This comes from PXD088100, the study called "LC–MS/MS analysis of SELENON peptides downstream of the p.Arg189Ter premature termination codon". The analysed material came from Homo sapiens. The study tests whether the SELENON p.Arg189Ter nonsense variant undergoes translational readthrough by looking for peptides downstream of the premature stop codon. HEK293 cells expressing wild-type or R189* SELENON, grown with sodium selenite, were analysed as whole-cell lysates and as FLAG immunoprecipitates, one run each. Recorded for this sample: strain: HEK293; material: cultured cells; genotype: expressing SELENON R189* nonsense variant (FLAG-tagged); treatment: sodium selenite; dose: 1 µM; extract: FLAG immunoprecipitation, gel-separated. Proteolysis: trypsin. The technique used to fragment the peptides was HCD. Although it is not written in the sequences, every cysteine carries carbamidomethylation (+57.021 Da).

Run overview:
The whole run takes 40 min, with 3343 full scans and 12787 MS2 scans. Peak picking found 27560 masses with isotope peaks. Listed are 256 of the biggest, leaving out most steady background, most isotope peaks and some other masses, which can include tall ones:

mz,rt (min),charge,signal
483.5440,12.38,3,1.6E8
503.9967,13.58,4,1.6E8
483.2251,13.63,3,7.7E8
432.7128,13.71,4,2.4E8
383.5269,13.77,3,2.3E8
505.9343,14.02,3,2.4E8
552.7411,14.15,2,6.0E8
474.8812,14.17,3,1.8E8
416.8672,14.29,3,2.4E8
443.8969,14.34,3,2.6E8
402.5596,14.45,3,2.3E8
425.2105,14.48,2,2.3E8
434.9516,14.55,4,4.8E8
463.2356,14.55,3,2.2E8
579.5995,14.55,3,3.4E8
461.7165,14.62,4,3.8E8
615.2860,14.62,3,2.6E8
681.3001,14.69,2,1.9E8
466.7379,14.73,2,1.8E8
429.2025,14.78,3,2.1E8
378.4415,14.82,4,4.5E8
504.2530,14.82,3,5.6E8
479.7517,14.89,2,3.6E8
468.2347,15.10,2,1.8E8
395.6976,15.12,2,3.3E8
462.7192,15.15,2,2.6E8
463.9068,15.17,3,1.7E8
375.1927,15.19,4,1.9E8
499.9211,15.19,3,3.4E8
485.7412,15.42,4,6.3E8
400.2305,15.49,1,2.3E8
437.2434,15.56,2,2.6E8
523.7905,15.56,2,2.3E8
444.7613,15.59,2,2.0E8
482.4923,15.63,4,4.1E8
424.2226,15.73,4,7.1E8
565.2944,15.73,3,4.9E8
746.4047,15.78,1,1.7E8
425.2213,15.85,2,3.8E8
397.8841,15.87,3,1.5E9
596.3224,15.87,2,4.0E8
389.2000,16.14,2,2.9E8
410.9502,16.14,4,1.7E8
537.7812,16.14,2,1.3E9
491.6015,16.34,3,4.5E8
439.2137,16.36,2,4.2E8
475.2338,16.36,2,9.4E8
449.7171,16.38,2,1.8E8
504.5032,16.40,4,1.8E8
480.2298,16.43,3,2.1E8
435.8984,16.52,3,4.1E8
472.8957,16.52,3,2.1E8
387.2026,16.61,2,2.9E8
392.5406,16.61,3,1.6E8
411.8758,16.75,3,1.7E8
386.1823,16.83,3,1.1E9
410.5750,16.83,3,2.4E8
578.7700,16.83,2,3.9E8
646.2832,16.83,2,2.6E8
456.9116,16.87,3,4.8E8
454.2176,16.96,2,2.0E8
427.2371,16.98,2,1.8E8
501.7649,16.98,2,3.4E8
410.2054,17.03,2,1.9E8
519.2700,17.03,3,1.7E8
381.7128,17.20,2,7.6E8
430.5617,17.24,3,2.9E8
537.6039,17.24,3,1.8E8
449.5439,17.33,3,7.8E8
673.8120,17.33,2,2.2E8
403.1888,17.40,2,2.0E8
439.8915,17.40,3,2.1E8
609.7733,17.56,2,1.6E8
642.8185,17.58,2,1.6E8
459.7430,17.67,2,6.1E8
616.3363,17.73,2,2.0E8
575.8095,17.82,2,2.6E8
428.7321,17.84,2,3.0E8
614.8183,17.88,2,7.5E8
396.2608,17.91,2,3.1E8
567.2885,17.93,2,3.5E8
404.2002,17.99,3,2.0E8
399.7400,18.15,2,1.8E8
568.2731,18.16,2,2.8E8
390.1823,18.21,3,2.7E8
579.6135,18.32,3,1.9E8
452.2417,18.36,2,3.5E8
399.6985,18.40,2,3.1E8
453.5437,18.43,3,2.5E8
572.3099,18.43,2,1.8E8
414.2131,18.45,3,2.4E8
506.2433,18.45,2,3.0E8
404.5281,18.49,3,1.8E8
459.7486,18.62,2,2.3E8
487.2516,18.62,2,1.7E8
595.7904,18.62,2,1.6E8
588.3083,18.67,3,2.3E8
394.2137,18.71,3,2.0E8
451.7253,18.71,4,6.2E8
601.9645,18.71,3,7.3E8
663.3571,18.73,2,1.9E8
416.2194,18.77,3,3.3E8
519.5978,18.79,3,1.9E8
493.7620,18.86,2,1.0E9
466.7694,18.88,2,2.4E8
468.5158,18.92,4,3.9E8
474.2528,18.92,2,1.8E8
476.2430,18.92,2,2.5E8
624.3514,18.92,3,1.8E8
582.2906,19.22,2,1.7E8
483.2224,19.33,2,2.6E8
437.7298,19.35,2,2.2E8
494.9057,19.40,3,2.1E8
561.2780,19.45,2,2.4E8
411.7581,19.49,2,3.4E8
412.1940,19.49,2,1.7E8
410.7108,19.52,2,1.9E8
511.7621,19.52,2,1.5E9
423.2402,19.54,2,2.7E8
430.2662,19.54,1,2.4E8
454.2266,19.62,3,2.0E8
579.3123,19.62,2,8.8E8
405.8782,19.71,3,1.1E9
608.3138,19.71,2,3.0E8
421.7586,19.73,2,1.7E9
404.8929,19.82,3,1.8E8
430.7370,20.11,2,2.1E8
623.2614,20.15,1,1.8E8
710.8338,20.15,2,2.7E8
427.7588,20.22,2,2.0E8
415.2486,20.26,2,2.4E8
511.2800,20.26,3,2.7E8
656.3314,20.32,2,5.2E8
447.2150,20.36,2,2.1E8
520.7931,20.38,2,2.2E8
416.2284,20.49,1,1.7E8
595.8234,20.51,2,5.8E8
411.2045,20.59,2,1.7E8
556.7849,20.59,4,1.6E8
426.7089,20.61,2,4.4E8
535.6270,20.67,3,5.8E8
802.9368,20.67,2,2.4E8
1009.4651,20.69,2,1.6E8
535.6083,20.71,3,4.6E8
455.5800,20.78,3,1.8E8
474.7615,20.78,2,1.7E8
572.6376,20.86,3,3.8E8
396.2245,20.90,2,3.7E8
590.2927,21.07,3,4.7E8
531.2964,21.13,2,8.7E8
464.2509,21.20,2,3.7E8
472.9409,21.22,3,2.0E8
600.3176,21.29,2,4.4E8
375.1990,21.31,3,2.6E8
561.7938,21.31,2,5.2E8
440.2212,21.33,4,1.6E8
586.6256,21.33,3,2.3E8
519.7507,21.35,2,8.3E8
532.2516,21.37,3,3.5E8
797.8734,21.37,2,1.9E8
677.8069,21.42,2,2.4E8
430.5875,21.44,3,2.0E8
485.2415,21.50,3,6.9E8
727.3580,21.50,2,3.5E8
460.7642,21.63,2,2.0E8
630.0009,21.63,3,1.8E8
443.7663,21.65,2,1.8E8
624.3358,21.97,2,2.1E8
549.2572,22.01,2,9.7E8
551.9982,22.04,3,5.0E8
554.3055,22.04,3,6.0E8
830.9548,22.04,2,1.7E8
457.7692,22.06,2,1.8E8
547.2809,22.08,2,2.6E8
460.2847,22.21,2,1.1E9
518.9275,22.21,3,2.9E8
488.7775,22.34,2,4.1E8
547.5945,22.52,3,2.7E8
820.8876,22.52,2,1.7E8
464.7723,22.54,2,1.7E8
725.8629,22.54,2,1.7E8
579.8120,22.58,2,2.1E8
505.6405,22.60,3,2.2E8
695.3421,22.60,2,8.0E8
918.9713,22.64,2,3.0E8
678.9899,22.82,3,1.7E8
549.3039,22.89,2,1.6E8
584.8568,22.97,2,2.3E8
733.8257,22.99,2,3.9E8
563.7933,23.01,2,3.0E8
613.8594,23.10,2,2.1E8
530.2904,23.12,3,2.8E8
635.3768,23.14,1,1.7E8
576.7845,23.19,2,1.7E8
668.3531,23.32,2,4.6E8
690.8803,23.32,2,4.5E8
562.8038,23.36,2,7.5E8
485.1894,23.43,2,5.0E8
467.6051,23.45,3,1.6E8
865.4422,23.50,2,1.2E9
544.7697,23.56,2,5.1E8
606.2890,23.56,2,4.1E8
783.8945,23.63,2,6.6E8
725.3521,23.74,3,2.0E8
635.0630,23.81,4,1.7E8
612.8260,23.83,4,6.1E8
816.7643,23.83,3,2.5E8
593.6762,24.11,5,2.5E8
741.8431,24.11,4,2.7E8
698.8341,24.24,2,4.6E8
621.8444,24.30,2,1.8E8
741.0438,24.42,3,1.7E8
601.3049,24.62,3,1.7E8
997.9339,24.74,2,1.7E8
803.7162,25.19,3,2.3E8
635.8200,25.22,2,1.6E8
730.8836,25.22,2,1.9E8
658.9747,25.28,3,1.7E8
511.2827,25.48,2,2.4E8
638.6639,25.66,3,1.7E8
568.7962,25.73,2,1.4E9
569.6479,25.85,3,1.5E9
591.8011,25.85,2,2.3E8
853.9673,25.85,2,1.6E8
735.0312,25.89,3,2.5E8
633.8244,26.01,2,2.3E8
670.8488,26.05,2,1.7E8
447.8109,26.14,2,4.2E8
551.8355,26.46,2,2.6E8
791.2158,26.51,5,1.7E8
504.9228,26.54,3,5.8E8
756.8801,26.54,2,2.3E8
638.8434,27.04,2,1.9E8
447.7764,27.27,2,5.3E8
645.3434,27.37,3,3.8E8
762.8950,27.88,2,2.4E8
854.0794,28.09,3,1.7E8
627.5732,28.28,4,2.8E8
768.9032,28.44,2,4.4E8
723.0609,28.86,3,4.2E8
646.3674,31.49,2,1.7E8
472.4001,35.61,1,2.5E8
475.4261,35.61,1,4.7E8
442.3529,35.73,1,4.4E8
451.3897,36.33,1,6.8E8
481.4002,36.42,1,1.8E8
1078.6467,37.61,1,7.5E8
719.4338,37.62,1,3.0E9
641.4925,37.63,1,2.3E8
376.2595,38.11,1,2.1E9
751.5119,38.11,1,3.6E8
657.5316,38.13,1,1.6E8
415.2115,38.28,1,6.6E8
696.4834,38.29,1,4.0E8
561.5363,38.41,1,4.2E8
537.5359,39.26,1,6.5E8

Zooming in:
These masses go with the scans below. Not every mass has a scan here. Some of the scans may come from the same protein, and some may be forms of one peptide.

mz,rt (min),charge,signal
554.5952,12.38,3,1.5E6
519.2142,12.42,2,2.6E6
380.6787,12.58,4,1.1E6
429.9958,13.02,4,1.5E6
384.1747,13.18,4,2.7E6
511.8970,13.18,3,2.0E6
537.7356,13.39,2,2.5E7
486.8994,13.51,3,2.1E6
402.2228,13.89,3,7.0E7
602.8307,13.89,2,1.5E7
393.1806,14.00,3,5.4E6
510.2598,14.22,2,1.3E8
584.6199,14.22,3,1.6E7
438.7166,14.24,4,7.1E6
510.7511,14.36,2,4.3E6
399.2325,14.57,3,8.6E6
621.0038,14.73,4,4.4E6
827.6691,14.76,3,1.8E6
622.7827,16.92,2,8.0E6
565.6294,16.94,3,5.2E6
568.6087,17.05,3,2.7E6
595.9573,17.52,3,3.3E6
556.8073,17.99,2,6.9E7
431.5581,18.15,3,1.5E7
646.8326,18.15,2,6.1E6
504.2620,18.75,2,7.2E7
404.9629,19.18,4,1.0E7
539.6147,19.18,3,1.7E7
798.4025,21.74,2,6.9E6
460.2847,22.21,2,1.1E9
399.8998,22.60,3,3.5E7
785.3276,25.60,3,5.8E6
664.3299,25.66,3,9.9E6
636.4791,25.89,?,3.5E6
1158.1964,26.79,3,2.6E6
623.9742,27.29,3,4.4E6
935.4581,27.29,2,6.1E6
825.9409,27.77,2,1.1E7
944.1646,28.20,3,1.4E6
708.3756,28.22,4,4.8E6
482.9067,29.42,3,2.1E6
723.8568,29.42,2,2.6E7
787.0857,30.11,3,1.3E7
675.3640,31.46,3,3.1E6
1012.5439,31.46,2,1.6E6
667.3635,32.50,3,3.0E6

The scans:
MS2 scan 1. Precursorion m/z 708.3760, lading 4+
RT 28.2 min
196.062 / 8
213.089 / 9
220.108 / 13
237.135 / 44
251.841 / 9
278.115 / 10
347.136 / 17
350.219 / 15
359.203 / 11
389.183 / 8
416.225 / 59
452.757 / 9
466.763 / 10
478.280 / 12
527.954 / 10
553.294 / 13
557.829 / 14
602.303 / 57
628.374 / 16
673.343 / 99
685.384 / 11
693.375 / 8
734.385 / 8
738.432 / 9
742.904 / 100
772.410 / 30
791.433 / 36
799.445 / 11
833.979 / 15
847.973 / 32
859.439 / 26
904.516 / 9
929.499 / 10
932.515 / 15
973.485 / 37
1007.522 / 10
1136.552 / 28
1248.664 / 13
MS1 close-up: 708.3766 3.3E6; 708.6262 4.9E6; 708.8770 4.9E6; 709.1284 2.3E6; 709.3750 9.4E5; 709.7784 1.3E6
Ions assigned: 213.089 int. DP; 237.135 b2+; 278.115 int. YN; 350.219 b3+; 359.203 y3+; 416.225 y4+; 466.763 b8++; 478.280 b4+; 527.954 b14+++; 602.303 y5+; 628.374 b11++; 673.343 y6+; 685.384 b12++; 734.385 b13-NH3++; 738.432 b6+; 742.904 b13++; 772.410 y7+; 791.433 b14++; 847.973 b15++; 859.439 y8+; 904.516 a8+; 929.499 b16++; 932.515 b8+; 973.485 y9+; 1136.552 y10+
Proposed sequence: VHLQFLGHPILNDPIYNSVAWGPSR - 0.99

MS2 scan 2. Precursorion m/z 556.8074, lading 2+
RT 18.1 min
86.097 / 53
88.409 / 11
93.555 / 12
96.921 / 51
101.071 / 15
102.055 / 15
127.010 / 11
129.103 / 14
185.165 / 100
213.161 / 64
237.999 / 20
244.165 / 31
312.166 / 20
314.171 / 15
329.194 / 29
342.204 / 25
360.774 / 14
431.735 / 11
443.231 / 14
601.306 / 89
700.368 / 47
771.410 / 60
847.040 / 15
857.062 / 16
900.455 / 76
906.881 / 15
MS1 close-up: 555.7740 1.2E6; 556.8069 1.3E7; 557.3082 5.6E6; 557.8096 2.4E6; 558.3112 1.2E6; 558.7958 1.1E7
Ions assigned: 86.097 Imm-L/I; 102.055 Imm-E; 185.165 a2+; 213.161 b2+; 312.166 y3-NH3+; 314.171 int. LEA; 329.194 y3+; 342.204 b3+; 443.231 y4+; 601.306 y6+; 700.368 y7+; 771.410 y8+; 900.455 y9+
Proposed sequence: VLEAVSANPGR - 0.99

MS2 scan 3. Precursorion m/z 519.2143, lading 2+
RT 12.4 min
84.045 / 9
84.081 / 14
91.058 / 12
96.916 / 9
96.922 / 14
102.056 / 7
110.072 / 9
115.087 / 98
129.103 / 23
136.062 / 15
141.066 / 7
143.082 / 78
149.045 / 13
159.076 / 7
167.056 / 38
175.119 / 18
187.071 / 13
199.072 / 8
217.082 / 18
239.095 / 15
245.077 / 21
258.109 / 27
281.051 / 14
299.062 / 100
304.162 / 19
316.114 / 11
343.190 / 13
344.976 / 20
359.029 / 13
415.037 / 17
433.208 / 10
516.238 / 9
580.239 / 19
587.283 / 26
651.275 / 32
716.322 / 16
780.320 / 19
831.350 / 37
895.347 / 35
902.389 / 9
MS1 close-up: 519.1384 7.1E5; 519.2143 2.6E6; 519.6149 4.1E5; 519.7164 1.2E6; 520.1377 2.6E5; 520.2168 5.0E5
Ions assigned: 84.045 Imm-E-H2O; 102.056 Imm-E; 115.087 a2+; 143.082 b2+; 175.119 y1+; 258.109 b3+; 304.162 y2+; 316.114 int. ADE; 433.208 y3+; 516.238 y4-CH4SO+; 580.239 y4+; 587.283 y5-CH4SO+; 651.275 y5+; 716.322 y6-CH4SO+; 780.320 y6+; 831.350 y7-CH4SO+; 895.347 y7+; 902.389 y8-CH4SO+
Proposed sequence: AADEAM(+15.99)EER - 0.99

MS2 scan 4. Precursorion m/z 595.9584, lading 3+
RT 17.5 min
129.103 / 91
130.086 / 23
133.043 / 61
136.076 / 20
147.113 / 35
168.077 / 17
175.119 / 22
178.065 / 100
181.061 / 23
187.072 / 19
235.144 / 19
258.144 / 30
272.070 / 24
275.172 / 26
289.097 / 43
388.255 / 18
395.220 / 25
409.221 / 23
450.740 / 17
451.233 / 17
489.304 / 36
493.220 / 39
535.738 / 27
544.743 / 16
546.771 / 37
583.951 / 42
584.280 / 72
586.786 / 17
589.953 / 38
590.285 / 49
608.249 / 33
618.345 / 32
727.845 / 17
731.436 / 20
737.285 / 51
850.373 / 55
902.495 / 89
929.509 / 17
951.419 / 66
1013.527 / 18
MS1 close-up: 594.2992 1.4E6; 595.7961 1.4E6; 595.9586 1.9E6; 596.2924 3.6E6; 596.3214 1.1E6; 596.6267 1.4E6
Ions assigned: 133.043 Imm-C(cam); 168.077 b2-H2O+; 175.119 y1+; 409.221 b8-H2O++; 493.220 y4+; 535.738 y9-H2O++; 544.743 y9++; 589.953 p-H2O+++; 590.285 p-NH3+++; 608.249 y5+; 727.845 y13-H2O++; 737.285 y6+; 850.373 y7+; 951.419 y8+
Proposed sequence: QGKLEAAHTLEDCASR - 0.90
Apparently also in the isolation window: CQGNLETLQK, charge 2, m/z 595.80; its peaks: 147.113 y1+; 275.172 y2+; 289.097 b2+; 388.255 y3+; 489.304 y4+; 618.345 y5+; 902.495 y8+

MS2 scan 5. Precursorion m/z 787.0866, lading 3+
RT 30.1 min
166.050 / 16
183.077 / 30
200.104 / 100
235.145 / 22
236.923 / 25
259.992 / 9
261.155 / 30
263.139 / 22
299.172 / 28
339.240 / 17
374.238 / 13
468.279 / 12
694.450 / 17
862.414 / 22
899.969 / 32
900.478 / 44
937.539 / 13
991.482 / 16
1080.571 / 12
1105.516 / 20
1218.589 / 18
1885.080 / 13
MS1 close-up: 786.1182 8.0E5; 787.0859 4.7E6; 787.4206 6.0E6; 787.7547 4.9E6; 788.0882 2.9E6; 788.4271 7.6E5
Ions assigned: 183.077 b2-NH3+; 200.104 b2+; 235.145 int. VY-CO; 261.155 y2+; 263.139 int. VY; 299.172 b3+; 339.240 int. PLK; 374.238 y3+; 468.279 int. PLKE; 694.450 int. PLKELL; 862.414 y7+; 899.969 y15++; 900.478 y15++ isotope; 1080.571 y18++; 1105.516 y9+; 1218.589 y10+
Proposed sequence: AQVYVPLKELLNETEEEINK - 0.90

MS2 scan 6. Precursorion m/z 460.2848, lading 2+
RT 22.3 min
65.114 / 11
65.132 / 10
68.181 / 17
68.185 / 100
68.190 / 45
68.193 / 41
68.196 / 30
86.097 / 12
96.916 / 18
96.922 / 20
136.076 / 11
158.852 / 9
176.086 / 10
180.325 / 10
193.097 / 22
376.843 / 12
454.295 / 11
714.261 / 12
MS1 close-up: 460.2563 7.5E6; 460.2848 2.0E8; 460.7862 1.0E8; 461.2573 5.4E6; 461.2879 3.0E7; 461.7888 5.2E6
Ions assigned: 86.097 Imm-L/I; 454.295 y4+
Proposed sequence: (+42.01)-PNVLLPPK - 0.60

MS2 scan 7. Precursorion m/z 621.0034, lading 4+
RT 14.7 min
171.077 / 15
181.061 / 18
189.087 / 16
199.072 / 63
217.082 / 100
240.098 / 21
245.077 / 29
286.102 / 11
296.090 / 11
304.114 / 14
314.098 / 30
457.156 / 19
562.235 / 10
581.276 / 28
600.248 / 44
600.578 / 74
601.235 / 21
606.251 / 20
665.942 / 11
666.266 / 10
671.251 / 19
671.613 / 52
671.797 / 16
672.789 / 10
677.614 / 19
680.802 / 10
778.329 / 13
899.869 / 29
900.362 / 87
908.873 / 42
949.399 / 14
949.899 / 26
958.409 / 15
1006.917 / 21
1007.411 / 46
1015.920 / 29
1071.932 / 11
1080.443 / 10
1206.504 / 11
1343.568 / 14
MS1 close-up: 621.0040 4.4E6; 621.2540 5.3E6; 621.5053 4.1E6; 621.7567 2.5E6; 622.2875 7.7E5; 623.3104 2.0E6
Ions assigned: 217.082 y2-H2O+; 240.098 b2-NH3+; 245.077 int. ED; 304.114 y3-H2O+; 457.156 int. PDED; 606.251 b15+++; 671.251 int. PDEDVD; 671.797 b11-H2O++; 677.614 b17+++; 680.802 b11++; 778.329 b13-NH3++; 899.869 b15-H2O++; 900.362 b15-NH3++; 908.873 b15++; 949.399 b16-H2O++; 949.899 b16-NH3++; 958.409 b16++; 1006.917 b17-H2O++; 1007.411 b17-NH3++; 1015.920 b17++; 1071.932 b18-NH3++; 1080.443 b18++; 1206.504 b10-NH3+; 1343.568 b11-NH3+
Proposed sequence: QQQEKEDAEHHPDEDVDESES - 0.90

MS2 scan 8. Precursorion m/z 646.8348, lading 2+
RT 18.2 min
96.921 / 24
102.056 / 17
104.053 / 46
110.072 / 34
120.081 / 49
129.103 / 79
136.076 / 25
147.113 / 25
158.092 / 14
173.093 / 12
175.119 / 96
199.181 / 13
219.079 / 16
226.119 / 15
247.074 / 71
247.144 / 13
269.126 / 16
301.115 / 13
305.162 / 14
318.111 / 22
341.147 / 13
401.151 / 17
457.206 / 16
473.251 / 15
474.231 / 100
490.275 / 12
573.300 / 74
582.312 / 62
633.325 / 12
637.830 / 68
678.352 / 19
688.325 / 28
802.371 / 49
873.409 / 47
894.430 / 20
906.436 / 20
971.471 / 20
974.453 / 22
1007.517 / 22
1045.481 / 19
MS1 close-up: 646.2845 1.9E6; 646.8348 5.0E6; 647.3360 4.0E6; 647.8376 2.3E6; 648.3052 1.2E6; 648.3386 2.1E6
Ions assigned: 102.056 a1+; 120.081 Imm-F; 158.092 y1-NH3+; 175.119 y1+; 269.126 b2-NH3+; 305.162 y2-NH3+; 473.251 y4-NH3+; 490.275 y4+; 573.300 y10-H2O++; 582.312 y10++; 637.830 p-H2O++; 678.352 y6+; 894.430 y8+; 971.471 b9+; 1007.517 y9+
Proposed sequence: ERLSETSPAFR - 0.99

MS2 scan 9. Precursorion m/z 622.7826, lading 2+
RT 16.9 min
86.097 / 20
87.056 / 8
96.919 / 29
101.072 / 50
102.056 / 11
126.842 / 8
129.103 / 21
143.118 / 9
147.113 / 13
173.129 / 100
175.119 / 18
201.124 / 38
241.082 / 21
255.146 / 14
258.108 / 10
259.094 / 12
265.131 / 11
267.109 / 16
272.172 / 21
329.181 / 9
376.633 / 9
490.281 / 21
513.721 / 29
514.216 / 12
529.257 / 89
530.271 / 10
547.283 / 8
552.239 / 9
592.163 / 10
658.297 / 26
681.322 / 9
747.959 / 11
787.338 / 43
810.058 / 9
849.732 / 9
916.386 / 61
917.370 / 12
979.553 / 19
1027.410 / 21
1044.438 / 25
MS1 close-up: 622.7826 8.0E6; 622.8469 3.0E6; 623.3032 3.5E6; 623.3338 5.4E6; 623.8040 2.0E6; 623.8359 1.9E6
Ions assigned: 86.097 Imm-L/I; 101.072 Imm-Q; 102.056 Imm-E; 173.129 a2+; 175.119 y1+; 201.124 b2+; 241.082 int. EE-H2O; 255.146 y2-NH3+; 258.108 int. QE; 259.094 int. EE; 272.172 y2+; 329.181 b3+; 513.721 y8-H2O++; 514.216 y8-NH3++; 529.257 y4+; 658.297 y5+; 787.338 y6+; 916.386 y7+; 1027.410 y8-NH3+; 1044.438 y8+
Proposed sequence: SLQEEEPCPR - 0.99

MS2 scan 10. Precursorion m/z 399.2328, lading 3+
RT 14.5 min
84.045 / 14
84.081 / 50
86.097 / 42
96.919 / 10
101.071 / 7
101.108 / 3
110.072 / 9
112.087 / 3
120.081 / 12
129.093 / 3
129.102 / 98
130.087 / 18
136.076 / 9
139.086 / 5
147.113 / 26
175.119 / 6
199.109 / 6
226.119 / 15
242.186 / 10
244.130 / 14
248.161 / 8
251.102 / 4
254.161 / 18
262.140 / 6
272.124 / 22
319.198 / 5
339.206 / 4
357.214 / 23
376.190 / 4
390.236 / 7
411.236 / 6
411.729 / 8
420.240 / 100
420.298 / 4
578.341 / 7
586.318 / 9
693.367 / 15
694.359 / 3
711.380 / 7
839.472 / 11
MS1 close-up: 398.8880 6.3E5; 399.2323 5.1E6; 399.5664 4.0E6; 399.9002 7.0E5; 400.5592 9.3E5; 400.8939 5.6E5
Ions assigned: 84.081 Imm-K-NH3; 86.097 Imm-L/I; 101.108 Imm-K; 112.087 Imm-R-NH3; 129.102 y1-H2O+; 130.087 y1-NH3+; 147.113 y1+; 242.186 b2+; 244.130 y2-H2O+; 254.161 int. PR; 262.140 y2+; 339.206 b3-H2O+; 357.214 b3+; 411.236 y7-H2O++; 411.729 y7-NH3++; 420.240 y7++; 578.341 int. PRPLN; 586.318 y5+; 693.367 int. PRPLND; 839.472 y7+
Proposed sequence: IKDPRPLNDK - 0.99

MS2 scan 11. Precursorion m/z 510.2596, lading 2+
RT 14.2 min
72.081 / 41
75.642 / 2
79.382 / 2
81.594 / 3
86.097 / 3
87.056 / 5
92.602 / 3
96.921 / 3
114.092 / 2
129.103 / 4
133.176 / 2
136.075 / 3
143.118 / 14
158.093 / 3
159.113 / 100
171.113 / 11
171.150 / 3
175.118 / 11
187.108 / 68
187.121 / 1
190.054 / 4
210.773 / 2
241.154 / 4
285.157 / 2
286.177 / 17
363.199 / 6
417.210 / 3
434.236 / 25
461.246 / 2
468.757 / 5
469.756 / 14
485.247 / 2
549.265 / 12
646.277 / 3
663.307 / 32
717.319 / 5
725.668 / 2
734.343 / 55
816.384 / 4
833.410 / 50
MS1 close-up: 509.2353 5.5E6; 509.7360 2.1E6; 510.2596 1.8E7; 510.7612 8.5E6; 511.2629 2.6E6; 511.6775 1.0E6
Ions assigned: 72.081 Imm-V; 87.056 Imm-N; 143.118 int. VA-CO; 158.093 y1-NH3+; 159.113 a2+; 171.113 int. VA; 175.118 y1+; 187.108 b2+; 285.157 int. VAN; 286.177 b3+; 363.199 y3+; 417.210 y8++; 434.236 y4+; 549.265 y5+; 646.277 y6-NH3+; 663.307 y6+; 717.319 y7-NH3+; 734.343 y7+; 816.384 y8-NH3+; 833.410 y8+
Proposed sequence: SVVANDASTR - 0.99

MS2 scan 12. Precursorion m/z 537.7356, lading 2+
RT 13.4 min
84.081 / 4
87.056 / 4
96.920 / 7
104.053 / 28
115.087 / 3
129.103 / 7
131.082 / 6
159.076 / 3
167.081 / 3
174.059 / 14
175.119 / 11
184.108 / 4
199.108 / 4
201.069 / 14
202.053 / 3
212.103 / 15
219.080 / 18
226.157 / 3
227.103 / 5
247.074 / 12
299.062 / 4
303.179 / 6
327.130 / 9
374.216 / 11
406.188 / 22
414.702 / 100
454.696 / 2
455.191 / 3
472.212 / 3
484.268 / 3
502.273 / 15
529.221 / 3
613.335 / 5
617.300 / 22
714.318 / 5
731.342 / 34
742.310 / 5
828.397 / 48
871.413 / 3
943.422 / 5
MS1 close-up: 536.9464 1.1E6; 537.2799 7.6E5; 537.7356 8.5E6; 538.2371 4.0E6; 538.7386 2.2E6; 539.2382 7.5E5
Ions assigned: 87.056 Imm-N; 104.053 Imm-M; 175.119 y1+; 184.108 int. PN-CO; 212.103 int. PN; 219.080 a2+; 247.074 b2+; 303.179 y2+; 327.130 int. DPN; 374.216 y3+; 406.188 y7-NH3++; 414.702 y7++; 455.191 int. PNDQ; 472.212 y8++; 502.273 y4+; 529.221 p-NH3++; 617.300 y5+; 714.318 y6-NH3+; 731.342 y6+; 828.397 y7+; 943.422 y8+
Proposed sequence: MDPNDQAQR - 0.99

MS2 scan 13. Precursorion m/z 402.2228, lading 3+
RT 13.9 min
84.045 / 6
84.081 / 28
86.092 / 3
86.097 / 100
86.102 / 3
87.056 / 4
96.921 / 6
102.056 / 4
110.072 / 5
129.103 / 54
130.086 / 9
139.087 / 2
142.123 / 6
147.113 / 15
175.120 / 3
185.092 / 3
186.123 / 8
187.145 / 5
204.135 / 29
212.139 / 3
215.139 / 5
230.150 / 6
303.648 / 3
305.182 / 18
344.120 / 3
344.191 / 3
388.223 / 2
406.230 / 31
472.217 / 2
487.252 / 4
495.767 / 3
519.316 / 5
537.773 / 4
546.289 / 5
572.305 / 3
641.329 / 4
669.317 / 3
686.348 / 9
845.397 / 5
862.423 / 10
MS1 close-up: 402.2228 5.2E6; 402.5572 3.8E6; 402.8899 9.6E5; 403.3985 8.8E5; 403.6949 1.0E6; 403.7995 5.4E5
Ions assigned: 84.081 Imm-K-NH3; 86.097 Imm-L/I; 87.056 Imm-N; 129.103 y1-H2O+; 130.086 y1-NH3+; 147.113 y1+; 186.123 y2-H2O+; 187.145 a2+; 204.135 y2+; 212.139 int. TK-H2O; 215.139 b2+; 230.150 int. TK; 305.182 y3+; 344.120 int. DNN; 388.223 y4-H2O+; 406.230 y4+; 472.217 int. KDNN; 487.252 y9-NH3++; 495.767 y9++; 519.316 y5+; 537.773 y10-NH3++; 546.289 y10++; 572.305 b5+; 669.317 b6-NH3+; 686.348 b6+; 845.397 y8-NH3+; 862.423 y8+
Proposed sequence: LTKDNNLTTGK - 0.99

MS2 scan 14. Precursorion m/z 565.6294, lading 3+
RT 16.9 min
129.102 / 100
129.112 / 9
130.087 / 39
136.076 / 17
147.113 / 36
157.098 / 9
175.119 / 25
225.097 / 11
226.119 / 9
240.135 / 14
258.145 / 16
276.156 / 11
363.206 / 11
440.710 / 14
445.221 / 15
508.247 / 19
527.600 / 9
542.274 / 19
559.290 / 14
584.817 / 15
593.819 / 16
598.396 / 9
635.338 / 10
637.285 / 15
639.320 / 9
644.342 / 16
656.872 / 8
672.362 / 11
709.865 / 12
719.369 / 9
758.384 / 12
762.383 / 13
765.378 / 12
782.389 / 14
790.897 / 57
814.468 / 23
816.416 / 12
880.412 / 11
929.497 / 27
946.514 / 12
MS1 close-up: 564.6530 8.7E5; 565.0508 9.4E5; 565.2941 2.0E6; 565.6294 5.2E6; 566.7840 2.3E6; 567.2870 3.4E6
Ions assigned: nothing assigned
Proposed sequence: no confident match

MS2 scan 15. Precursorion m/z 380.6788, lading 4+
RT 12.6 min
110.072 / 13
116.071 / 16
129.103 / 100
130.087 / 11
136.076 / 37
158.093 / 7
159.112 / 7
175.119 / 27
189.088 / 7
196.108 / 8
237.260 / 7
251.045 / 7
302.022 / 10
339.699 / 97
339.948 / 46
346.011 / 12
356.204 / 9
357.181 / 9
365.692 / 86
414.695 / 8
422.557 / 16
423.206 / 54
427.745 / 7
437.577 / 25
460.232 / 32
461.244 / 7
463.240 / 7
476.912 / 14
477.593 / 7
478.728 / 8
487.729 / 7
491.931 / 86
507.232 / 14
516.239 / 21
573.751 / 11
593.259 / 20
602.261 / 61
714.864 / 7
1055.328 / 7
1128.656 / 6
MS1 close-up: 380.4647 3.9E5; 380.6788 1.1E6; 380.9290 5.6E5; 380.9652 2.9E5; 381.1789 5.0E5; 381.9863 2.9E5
Ions assigned: 158.093 y1-NH3+; 175.119 y1+; 189.088 b2+; 357.181 b4-NH3+; 365.692 y6++; 414.695 y7-NH3++; 423.206 y7++; 460.232 y4+; 478.728 y8-H2O++; 487.729 y8++; 507.232 y9-H2O++; 516.239 y9++; 573.751 y10++; 593.259 y11-H2O++; 602.261 y11++
Proposed sequence: STKGDGEDNRPGMR - 0.99

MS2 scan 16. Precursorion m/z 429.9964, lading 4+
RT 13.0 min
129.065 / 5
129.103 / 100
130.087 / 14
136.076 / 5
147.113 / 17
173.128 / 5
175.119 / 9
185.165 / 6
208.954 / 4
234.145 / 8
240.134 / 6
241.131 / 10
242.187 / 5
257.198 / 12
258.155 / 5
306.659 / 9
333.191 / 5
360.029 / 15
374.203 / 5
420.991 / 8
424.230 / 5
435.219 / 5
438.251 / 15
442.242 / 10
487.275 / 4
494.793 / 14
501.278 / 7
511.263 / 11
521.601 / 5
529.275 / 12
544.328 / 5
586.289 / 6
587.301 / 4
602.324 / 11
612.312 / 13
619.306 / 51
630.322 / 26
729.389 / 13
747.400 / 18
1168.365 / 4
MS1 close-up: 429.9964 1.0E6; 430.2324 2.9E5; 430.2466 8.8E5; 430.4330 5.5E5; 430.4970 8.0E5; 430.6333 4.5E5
Ions assigned: 129.103 y1-H2O+; 130.087 y1-NH3+; 147.113 y1+; 234.145 y2+; 241.131 b2-NH3+; 242.187 int. IK; 257.198 int. KK; 258.155 b2+; 306.659 b6-H2O++; 374.203 y8++; 424.230 b4-H2O+; 435.219 y5+; 438.251 y9++; 442.242 b4+; 487.275 y15+++; 494.793 y10++; 501.278 a5+; 511.263 b5-H2O+; 529.275 b5+; 544.328 y11++; 602.324 a6+; 612.312 b6-H2O+; 619.306 y7+; 630.322 b6+; 729.389 b7+; 747.400 y8+
Proposed sequence: TRPSSTVIKKPSGGSSK - 0.99

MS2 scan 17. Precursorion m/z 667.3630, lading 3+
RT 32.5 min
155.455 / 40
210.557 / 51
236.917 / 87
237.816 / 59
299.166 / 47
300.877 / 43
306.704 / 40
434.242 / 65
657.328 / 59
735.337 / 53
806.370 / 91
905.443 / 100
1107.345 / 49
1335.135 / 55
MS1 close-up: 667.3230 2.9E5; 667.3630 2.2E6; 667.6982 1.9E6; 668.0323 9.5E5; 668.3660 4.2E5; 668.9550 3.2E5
Ions assigned: 434.242 y4+; 735.337 y7+; 806.370 y8+; 905.443 y9+
Proposed sequence: GAQVTDIVVLVVAADDGVMK - 0.60

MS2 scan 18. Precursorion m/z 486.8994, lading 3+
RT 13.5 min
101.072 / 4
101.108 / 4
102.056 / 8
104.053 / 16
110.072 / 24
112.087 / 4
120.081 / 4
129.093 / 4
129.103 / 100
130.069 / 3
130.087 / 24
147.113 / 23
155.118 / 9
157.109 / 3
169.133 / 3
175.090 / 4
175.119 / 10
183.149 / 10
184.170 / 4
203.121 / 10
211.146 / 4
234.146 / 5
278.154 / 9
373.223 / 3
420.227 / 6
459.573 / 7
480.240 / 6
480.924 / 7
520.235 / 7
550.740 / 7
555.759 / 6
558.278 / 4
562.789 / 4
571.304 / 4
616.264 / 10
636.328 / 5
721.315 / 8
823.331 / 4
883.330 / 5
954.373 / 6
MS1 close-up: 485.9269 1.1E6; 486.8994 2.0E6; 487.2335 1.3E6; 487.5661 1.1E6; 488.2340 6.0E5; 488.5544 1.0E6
Ions assigned: 101.108 a1+; 102.056 Imm-E; 104.053 Imm-M; 110.072 Imm-H; 129.103 y1-H2O+; 130.087 y1-NH3+; 147.113 y1+; 211.146 b2-NH3+; 278.154 y2+; 420.227 y4+; 520.235 b10++; 550.740 y11++; 555.759 b11++; 616.264 y12++; 721.315 y7+
Proposed sequence: KVMAGNHGEDAAMK - 0.99

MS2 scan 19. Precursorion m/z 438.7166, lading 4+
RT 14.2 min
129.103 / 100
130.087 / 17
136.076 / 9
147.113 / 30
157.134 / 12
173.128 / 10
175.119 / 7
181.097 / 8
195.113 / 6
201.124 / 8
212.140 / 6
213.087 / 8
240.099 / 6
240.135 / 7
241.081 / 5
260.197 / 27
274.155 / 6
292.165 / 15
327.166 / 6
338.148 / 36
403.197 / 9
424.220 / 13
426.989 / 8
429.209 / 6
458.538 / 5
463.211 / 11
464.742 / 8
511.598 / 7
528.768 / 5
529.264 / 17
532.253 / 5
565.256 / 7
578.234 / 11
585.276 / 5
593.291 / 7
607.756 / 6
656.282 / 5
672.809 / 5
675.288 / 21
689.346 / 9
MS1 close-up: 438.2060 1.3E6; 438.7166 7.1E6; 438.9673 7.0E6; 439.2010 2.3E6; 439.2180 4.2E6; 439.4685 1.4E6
Ions assigned: 129.103 y1-H2O+; 130.087 y1-NH3+; 136.076 Imm-Y; 147.113 y1+; 260.197 y2+; 274.155 b2-H2O+; 292.165 b2+; 403.197 b3-H2O+; 464.742 y8-H2O++; 528.768 y9-H2O++; 529.264 y9-NH3++; 532.253 b8++; 593.291 y10-H2O++; 689.346 y6+
Proposed sequence: KYEQEQEKGQEDLK - 0.90

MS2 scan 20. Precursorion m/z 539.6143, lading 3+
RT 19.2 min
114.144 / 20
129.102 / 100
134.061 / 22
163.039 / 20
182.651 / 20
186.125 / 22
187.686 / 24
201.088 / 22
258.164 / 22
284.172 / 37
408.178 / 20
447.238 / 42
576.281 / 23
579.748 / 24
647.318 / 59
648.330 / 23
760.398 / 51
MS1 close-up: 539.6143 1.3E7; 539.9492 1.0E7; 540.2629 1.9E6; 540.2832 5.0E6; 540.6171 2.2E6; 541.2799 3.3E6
Ions assigned: 129.102 y1-H2O+; 186.125 b2+; 201.088 int. EA; 284.172 y2+; 447.238 y3+; 576.281 y4+; 647.318 y5+; 760.398 y6+
Proposed sequence: GKEAIETQLAEYHK - 0.90

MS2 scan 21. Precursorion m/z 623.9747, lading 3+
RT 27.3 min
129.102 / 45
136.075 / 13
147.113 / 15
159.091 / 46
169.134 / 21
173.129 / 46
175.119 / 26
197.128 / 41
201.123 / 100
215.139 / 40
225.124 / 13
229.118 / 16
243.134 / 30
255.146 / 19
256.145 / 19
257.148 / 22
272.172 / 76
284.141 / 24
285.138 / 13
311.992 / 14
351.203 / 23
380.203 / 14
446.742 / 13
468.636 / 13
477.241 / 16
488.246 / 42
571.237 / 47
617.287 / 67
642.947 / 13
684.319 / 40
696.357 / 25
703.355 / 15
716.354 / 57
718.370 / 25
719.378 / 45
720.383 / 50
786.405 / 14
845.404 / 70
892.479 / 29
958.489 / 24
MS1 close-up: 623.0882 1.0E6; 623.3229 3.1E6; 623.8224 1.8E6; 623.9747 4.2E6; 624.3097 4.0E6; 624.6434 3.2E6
Ions assigned: 175.119 y1+; 201.123 a2+; 229.118 b2+; 255.146 y2-NH3+; 272.172 y2+; 488.246 y4+; 571.237 int. PSAGEE; 617.287 y5+; 716.354 y6+; 845.404 y7+; 958.489 y8+
Proposed sequence: DLPSAGEEILEVESEPR - 0.99

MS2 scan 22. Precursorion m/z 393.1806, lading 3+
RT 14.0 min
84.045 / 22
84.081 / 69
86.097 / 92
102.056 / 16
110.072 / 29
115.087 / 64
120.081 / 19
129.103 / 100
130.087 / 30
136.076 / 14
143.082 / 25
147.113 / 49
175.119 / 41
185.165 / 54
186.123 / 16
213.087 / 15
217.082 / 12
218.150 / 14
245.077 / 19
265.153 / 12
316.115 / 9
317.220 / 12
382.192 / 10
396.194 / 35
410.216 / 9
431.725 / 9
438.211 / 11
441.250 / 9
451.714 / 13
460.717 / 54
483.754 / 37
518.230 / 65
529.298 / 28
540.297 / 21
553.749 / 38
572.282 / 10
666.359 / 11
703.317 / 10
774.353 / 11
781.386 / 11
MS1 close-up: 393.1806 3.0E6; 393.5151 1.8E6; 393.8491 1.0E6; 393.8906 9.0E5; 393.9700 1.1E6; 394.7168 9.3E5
Ions assigned: 84.045 Imm-E-H2O; 102.056 Imm-E; 115.087 a2+; 143.082 b2+; 175.119 y1+; 316.115 int. ADE; 396.194 y6++; 451.714 y7-H2O++; 460.717 y7++; 518.230 y8++; 553.749 y9++; 572.282 y4-NH3+; 703.317 y5-NH3+; 774.353 y6-NH3+
Proposed sequence: AADEAMEERR - 0.99
Apparently also in the isolation window: VLGKDHPDVAK, charge 3, m/z 393.56; its peaks: 147.113 y1+; 218.150 y2+; 317.220 y3+; 529.298 y5+; 666.359 y6+; 781.386 y7+

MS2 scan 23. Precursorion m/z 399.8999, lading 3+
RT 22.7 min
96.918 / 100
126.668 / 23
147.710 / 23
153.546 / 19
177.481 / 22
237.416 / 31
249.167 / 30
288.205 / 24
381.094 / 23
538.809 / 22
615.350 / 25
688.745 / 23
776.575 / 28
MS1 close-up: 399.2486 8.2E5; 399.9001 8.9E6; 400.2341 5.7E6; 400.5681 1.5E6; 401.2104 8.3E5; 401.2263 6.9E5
Ions assigned: 288.205 y2+; 615.350 y5+
Proposed sequence: LVQEIPETLR - 0.60

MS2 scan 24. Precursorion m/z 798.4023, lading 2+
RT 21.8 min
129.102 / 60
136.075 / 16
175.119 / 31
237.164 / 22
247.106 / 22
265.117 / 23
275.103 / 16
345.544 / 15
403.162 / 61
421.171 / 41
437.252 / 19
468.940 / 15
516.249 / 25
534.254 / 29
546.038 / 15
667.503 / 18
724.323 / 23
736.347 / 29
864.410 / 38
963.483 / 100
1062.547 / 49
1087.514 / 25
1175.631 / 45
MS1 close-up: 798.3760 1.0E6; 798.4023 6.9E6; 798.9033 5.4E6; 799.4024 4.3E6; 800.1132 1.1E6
Ions assigned: 136.075 Imm-Y; 175.119 y1+; 265.117 a2+; 275.103 b2-H2O+; 403.162 b3-H2O+; 421.171 b3+; 516.249 b4-H2O+; 534.254 b4+; 736.347 y6+; 864.410 y7+; 963.483 y8+; 1062.547 b9+; 1175.631 y10+
Proposed sequence: EYQLVVQTTTEER - 0.99

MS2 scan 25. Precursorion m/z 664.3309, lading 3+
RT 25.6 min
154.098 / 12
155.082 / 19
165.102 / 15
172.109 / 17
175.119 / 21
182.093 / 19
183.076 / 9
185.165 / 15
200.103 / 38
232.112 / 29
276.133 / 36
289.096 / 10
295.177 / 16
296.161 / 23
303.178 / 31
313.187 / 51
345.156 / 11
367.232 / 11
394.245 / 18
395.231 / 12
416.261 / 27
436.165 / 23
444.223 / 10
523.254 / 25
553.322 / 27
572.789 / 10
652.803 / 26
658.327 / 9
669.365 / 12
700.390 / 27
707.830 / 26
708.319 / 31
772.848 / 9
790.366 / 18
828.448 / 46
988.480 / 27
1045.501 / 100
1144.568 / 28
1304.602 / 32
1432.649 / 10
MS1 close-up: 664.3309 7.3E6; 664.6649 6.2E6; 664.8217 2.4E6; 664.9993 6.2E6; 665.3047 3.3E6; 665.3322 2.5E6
Ions assigned: 172.109 a2+; 175.119 y1+; 182.093 b2-H2O+; 183.076 b2-NH3+; 200.103 b2+; 276.133 int. FQ; 289.096 int. QC; 295.177 b3-H2O+; 296.161 b3-NH3+; 303.178 y2+; 313.187 b3+; 394.245 b4-H2O+; 395.231 b4-NH3+; 416.261 y3+; 436.165 int. FQC; 523.254 y9++; 553.322 y4+; 572.789 y10++; 652.803 y11++; 658.327 p-H2O+++; 700.390 y5+; 708.319 y12-NH3++; 790.366 y13++; 828.448 y7+; 988.480 y8+; 1045.501 y9+; 1144.568 y10+; 1304.602 y11+; 1432.649 y12+
Proposed sequence: QALVFQCVGCGAFHLQR - 0.99

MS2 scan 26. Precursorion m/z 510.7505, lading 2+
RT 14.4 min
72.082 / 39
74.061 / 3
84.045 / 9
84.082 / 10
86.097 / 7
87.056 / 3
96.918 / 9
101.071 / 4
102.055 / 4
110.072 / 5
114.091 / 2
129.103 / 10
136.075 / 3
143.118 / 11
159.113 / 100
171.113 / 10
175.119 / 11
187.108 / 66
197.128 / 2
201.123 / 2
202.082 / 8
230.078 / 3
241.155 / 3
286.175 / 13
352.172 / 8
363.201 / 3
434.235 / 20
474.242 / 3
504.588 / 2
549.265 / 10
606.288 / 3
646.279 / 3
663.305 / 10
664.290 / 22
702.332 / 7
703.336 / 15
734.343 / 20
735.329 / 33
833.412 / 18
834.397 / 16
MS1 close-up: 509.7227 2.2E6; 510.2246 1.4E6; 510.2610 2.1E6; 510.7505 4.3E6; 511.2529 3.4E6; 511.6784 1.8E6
Against scan 11, the neutral mass is about 0.98 Da heavier. Shared peaks include that scan's b2+, b3+, y1+, y3+, y4+ and y5+. Shifted by that mass: that scan's y6+ to 664.290, y7+ to 735.329, y8+ to 834.397.
Ions assigned: 72.082 Imm-V; 74.061 Imm-T; 143.118 int. VA-CO; 159.113 a2+; 171.113 int. VA; 175.119 y1+; 187.108 b2+; 286.175 b3+; 363.201 y3+; 434.235 y4+; 549.265 y5+; 646.279 y6-H2O+; 664.290 y6+; 735.329 y7+; 834.397 y8+
Proposed sequence: SVVAN(+0.98)DASTR - 0.98

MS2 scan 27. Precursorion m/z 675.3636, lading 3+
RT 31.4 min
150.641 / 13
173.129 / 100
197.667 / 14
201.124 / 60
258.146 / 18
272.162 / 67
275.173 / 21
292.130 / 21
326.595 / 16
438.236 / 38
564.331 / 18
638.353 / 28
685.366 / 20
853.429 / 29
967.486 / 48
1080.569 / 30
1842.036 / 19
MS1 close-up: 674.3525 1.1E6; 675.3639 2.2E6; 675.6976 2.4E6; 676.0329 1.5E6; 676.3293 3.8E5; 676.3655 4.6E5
Ions assigned: 173.129 a2+; 201.124 b2+; 258.146 y2-NH3+; 272.162 b3+; 275.173 y2+; 292.130 int. YQ; 438.236 y3+; 638.353 y5+; 967.486 y8+; 1080.569 y9+
Proposed sequence: SLAILESMVLNSQSLYQK - 0.90

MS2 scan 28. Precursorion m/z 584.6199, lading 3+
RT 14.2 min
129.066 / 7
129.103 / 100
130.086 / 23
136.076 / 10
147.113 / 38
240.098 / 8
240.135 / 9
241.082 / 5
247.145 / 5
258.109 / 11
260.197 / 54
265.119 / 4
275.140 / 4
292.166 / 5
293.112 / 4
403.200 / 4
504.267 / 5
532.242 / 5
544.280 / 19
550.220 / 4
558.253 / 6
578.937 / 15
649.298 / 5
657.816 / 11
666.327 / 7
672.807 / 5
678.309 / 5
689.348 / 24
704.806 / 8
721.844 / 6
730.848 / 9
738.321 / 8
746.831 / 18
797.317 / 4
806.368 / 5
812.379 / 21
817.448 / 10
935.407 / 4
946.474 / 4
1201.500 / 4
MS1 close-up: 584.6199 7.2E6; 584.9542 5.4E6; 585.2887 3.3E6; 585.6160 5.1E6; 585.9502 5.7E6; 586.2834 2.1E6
Same neutral mass as scan 19, at another charge and at about the same time. Recurring here: scan 19's b2+, y1+, y2+ and y6+.
Ions assigned: 129.103 y1-H2O+; 130.086 y1-NH3+; 136.076 Imm-Y; 147.113 y1+; 240.098 int. EQ-H2O; 258.109 int. EQ; 260.197 y2+; 265.119 int. YE-CO; 275.140 b4++; 292.166 b2+; 293.112 int. YE; 403.200 b3-H2O+; 504.267 y4+; 532.242 b4-NH3+; 657.816 y11-NH3++; 666.327 y11++; 678.309 b5+; 689.348 y6+; 721.844 y12-H2O++; 730.848 y12++; 738.321 b12-NH3++; 746.831 b12++; 806.368 b6+; 812.379 y13++; 817.448 y7+; 935.407 b7+
Proposed sequence: KYEQEQEKGQEDLK - 0.99

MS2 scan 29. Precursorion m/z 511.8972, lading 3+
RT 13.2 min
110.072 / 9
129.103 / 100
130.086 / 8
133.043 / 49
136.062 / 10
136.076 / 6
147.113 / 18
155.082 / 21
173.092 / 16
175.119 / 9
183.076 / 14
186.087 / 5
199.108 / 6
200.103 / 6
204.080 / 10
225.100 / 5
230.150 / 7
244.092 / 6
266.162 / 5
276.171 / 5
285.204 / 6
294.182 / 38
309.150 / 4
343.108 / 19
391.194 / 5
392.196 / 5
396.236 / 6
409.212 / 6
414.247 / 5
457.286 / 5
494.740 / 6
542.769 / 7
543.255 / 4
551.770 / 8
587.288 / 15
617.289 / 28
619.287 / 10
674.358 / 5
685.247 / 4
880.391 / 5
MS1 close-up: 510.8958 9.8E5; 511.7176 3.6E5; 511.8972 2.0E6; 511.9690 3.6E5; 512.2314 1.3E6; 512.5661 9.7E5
Ions assigned: 110.072 Imm-H; 129.103 y1-H2O+; 130.086 y1-NH3+; 133.043 Imm-C(cam); 147.113 y1+; 173.092 a2+; 183.076 b2-H2O+; 276.171 y2-H2O+; 294.182 y2+; 343.108 b3-H2O+; 391.194 y3-H2O+; 409.212 y3+; 494.740 y8++; 542.769 y9-H2O++; 543.255 y9-NH3++; 551.770 y9++; 587.288 y10++; 674.358 y5+
Proposed sequence: EACANENAHKDFK - 0.99

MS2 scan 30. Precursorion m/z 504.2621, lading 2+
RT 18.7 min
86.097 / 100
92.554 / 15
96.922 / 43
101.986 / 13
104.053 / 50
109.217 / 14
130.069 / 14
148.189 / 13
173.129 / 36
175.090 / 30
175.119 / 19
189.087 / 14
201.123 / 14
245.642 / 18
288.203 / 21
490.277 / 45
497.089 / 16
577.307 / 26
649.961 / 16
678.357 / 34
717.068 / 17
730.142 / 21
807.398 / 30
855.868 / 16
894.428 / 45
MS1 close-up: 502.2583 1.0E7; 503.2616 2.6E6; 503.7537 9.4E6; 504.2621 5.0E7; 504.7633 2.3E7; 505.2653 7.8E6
Compared with scan 8, this peptide measures about 285.15 Da lighter. Recurring here: scan 8's y1+, y4+, y6+ and y8+.
Ions assigned: 86.097 Imm-L/I; 173.129 a2+; 175.119 y1+; 189.087 int. TS; 201.123 b2+; 245.642 y4++; 490.277 y4+; 577.307 y5+; 678.357 y6+; 807.398 y7+; 894.428 y8+
Proposed sequence: LSETSPAFR - 0.99

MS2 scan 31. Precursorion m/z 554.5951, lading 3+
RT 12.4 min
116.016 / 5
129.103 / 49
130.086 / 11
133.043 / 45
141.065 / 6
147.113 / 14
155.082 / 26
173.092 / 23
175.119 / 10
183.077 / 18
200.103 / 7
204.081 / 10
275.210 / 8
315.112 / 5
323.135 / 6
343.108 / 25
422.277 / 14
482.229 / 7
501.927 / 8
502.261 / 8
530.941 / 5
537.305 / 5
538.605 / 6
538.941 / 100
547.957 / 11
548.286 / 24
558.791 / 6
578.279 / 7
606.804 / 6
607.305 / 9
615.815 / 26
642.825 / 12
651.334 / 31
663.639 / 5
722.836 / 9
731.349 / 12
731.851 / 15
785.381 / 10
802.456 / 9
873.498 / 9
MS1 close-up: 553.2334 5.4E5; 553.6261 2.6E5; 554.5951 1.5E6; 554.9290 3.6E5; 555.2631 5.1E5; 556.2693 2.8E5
Against scan 29, this peptide measures about 128.09 Da heavier. Shared peaks include scan 29's y1+. Moved by the same mass, divided by the ion's charge: that scan's y2+ to 422.277 (y3+ here), y3+ to 537.305 (y4+ here), y5+ to 802.456 (y6+ here), y8++ to 558.791 (y9++ here), y9++ to 615.815 (y10++ here).
Ions assigned: 129.103 y1-H2O+; 130.086 y1-NH3+; 133.043 Imm-C(cam); 147.113 y1+; 173.092 a2+; 183.077 b2-H2O+; 275.210 y2+; 343.108 b3-H2O+; 422.277 y3+; 537.305 y4+; 558.791 y9++; 606.804 y10-H2O++; 607.305 y10-NH3++; 615.815 y10++; 642.825 y11-NH3++; 651.334 y11++; 722.836 y12-NH3++; 731.349 y12++; 731.851 y12++ isotope; 802.456 y6+; 873.498 y7+
Proposed sequence: EACANENAHKDFKK - 0.99

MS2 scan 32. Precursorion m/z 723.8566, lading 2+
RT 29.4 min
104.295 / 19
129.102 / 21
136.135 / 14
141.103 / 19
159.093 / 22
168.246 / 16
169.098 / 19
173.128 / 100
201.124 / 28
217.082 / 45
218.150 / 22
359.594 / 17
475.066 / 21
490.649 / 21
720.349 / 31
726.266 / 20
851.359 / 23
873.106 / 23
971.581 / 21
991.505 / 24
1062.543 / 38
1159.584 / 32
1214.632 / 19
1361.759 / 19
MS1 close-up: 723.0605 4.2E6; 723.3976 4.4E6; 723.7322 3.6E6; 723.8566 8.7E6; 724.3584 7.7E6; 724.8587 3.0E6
Ions assigned: 159.093 Imm-W; 217.082 b2+; 720.349 y5+; 991.505 y8+; 1062.543 y9+; 1159.584 y10+
Proposed sequence: TDAPASALWDIMR - 0.90

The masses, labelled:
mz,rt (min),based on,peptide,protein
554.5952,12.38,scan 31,EACANENAHKDFKK,FXR1
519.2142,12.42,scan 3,AADEAM(+15.99)EER,TRMT1
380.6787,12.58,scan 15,STKGDGEDNRPGMR,MKLN1
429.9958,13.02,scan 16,TRPSSTVIKKPSGGSSK,HP1BP3
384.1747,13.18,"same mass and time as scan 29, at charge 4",EACANENAHKDFK,FXR1
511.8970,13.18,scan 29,EACANENAHKDFK,FXR1
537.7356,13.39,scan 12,MDPNDQAQR,ELMO2
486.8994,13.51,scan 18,KVMAGNHGEDAAMK,AVL9
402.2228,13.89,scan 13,LTKDNNLTTGK,CTPS1
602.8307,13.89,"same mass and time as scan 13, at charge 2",LTKDNNLTTGK,CTPS1
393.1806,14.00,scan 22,AADEAMEERR,TRMT1
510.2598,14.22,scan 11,SVVANDASTR,TRMT1
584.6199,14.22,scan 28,KYEQEQEKGQEDLK,MTIF2
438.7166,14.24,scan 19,KYEQEQEKGQEDLK,MTIF2
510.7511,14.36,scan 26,SVVAN(+0.98)DASTR,TRMT1
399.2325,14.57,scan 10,IKDPRPLNDK,NDC80
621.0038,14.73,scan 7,QQQEKEDAEHHPDEDVDESES,CRNKL1
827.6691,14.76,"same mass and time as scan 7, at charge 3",QQQEKEDAEHHPDEDVDESES,CRNKL1
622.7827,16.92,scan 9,SLQEEEPCPR,MKLN1
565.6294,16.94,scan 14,unassigned,-
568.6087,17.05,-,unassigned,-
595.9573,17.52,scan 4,QGKLEAAHTLEDCASR,KLC2
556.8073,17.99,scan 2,VLEAVSANPGR,TRMT1
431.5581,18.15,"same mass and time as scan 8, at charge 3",ERLSETSPAFR,TRMT1
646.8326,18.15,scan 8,ERLSETSPAFR,TRMT1
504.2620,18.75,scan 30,LSETSPAFR,TRMT1
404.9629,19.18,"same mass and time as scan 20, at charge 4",GKEAIETQLAEYHK,NDC80
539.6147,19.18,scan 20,GKEAIETQLAEYHK,NDC80
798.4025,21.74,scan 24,EYQLVVQTTTEER,NDC80
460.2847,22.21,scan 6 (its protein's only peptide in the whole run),(+42.01)-PNVLLPPK (uncertain),"NAA16, if the peptide is right (rests on one peptide)"
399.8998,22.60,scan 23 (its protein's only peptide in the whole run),LVQEIPETLR (uncertain),"SH3D21, if the peptide is right (rests on one peptide)"
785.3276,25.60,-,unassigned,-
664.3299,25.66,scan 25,QALVFQCVGCGAFHLQR,TRMT1
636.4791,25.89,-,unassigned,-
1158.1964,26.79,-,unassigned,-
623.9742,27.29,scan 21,DLPSAGEEILEVESEPR,MTIF2
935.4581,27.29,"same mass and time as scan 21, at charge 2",DLPSAGEEILEVESEPR,MTIF2
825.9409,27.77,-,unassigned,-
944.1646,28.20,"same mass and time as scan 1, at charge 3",VHLQFLGHPILNDPIYNSVAWGPSR,RPUSD2
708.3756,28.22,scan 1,VHLQFLGHPILNDPIYNSVAWGPSR,RPUSD2
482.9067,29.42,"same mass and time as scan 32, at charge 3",TDAPASALWDIMR,TRMT1
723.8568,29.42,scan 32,TDAPASALWDIMR,TRMT1
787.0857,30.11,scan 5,AQVYVPLKELLNETEEEINK,NDC80
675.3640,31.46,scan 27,SLAILESMVLNSQSLYQK,ELMO2
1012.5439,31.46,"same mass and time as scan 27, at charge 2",SLAILESMVLNSQSLYQK,ELMO2
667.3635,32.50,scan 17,GAQVTDIVVLVVAADDGVMK (uncertain),"MTIF2, if the peptide is right"

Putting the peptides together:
- Scans 2, 3, 8, 11, 22, 25, 26, 30 and 32: 8 peptides of tRNA (guanine(26)-N(2))-dimethyltransferase (TRMT1, Q9NXH9). These scans cover residues 179-188, 342-358, 411-421, 488-500, 511-521 and 571-580 of its 659 residues.
- Scans 5, 10, 20 and 24: 4 peptides of Kinetochore protein NDC80 homolog (NDC80, O14777). These scans cover residues 80-89, 404-417, 455-474 and 563-575 of its 642 residues.
- Scans 9 and 15: 2 peptides of Muskelin (MKLN1, Q9UL63). These scans cover residues 258-271 and 575-584 of its 735 residues.
- Scans 12 and 27: 2 peptides of Engulfment and cell motility protein 2 (ELMO2, Q96JJ3). These scans cover residues 193-210 and 305-313 of its 720 residues.
- Scans 19, 21 and 28: 2 peptides of Translation initiation factor IF-2, mitochondrial (MTIF2, P46199). These scans cover residues 423-439 and 448-461 of its 727 residues. Scan 17 may belong here too.
- Scans 29 and 31: 2 peptides of RNA-binding protein FXR1 (FXR1, P51114). These scans cover residues 139-152 of its 621 residues.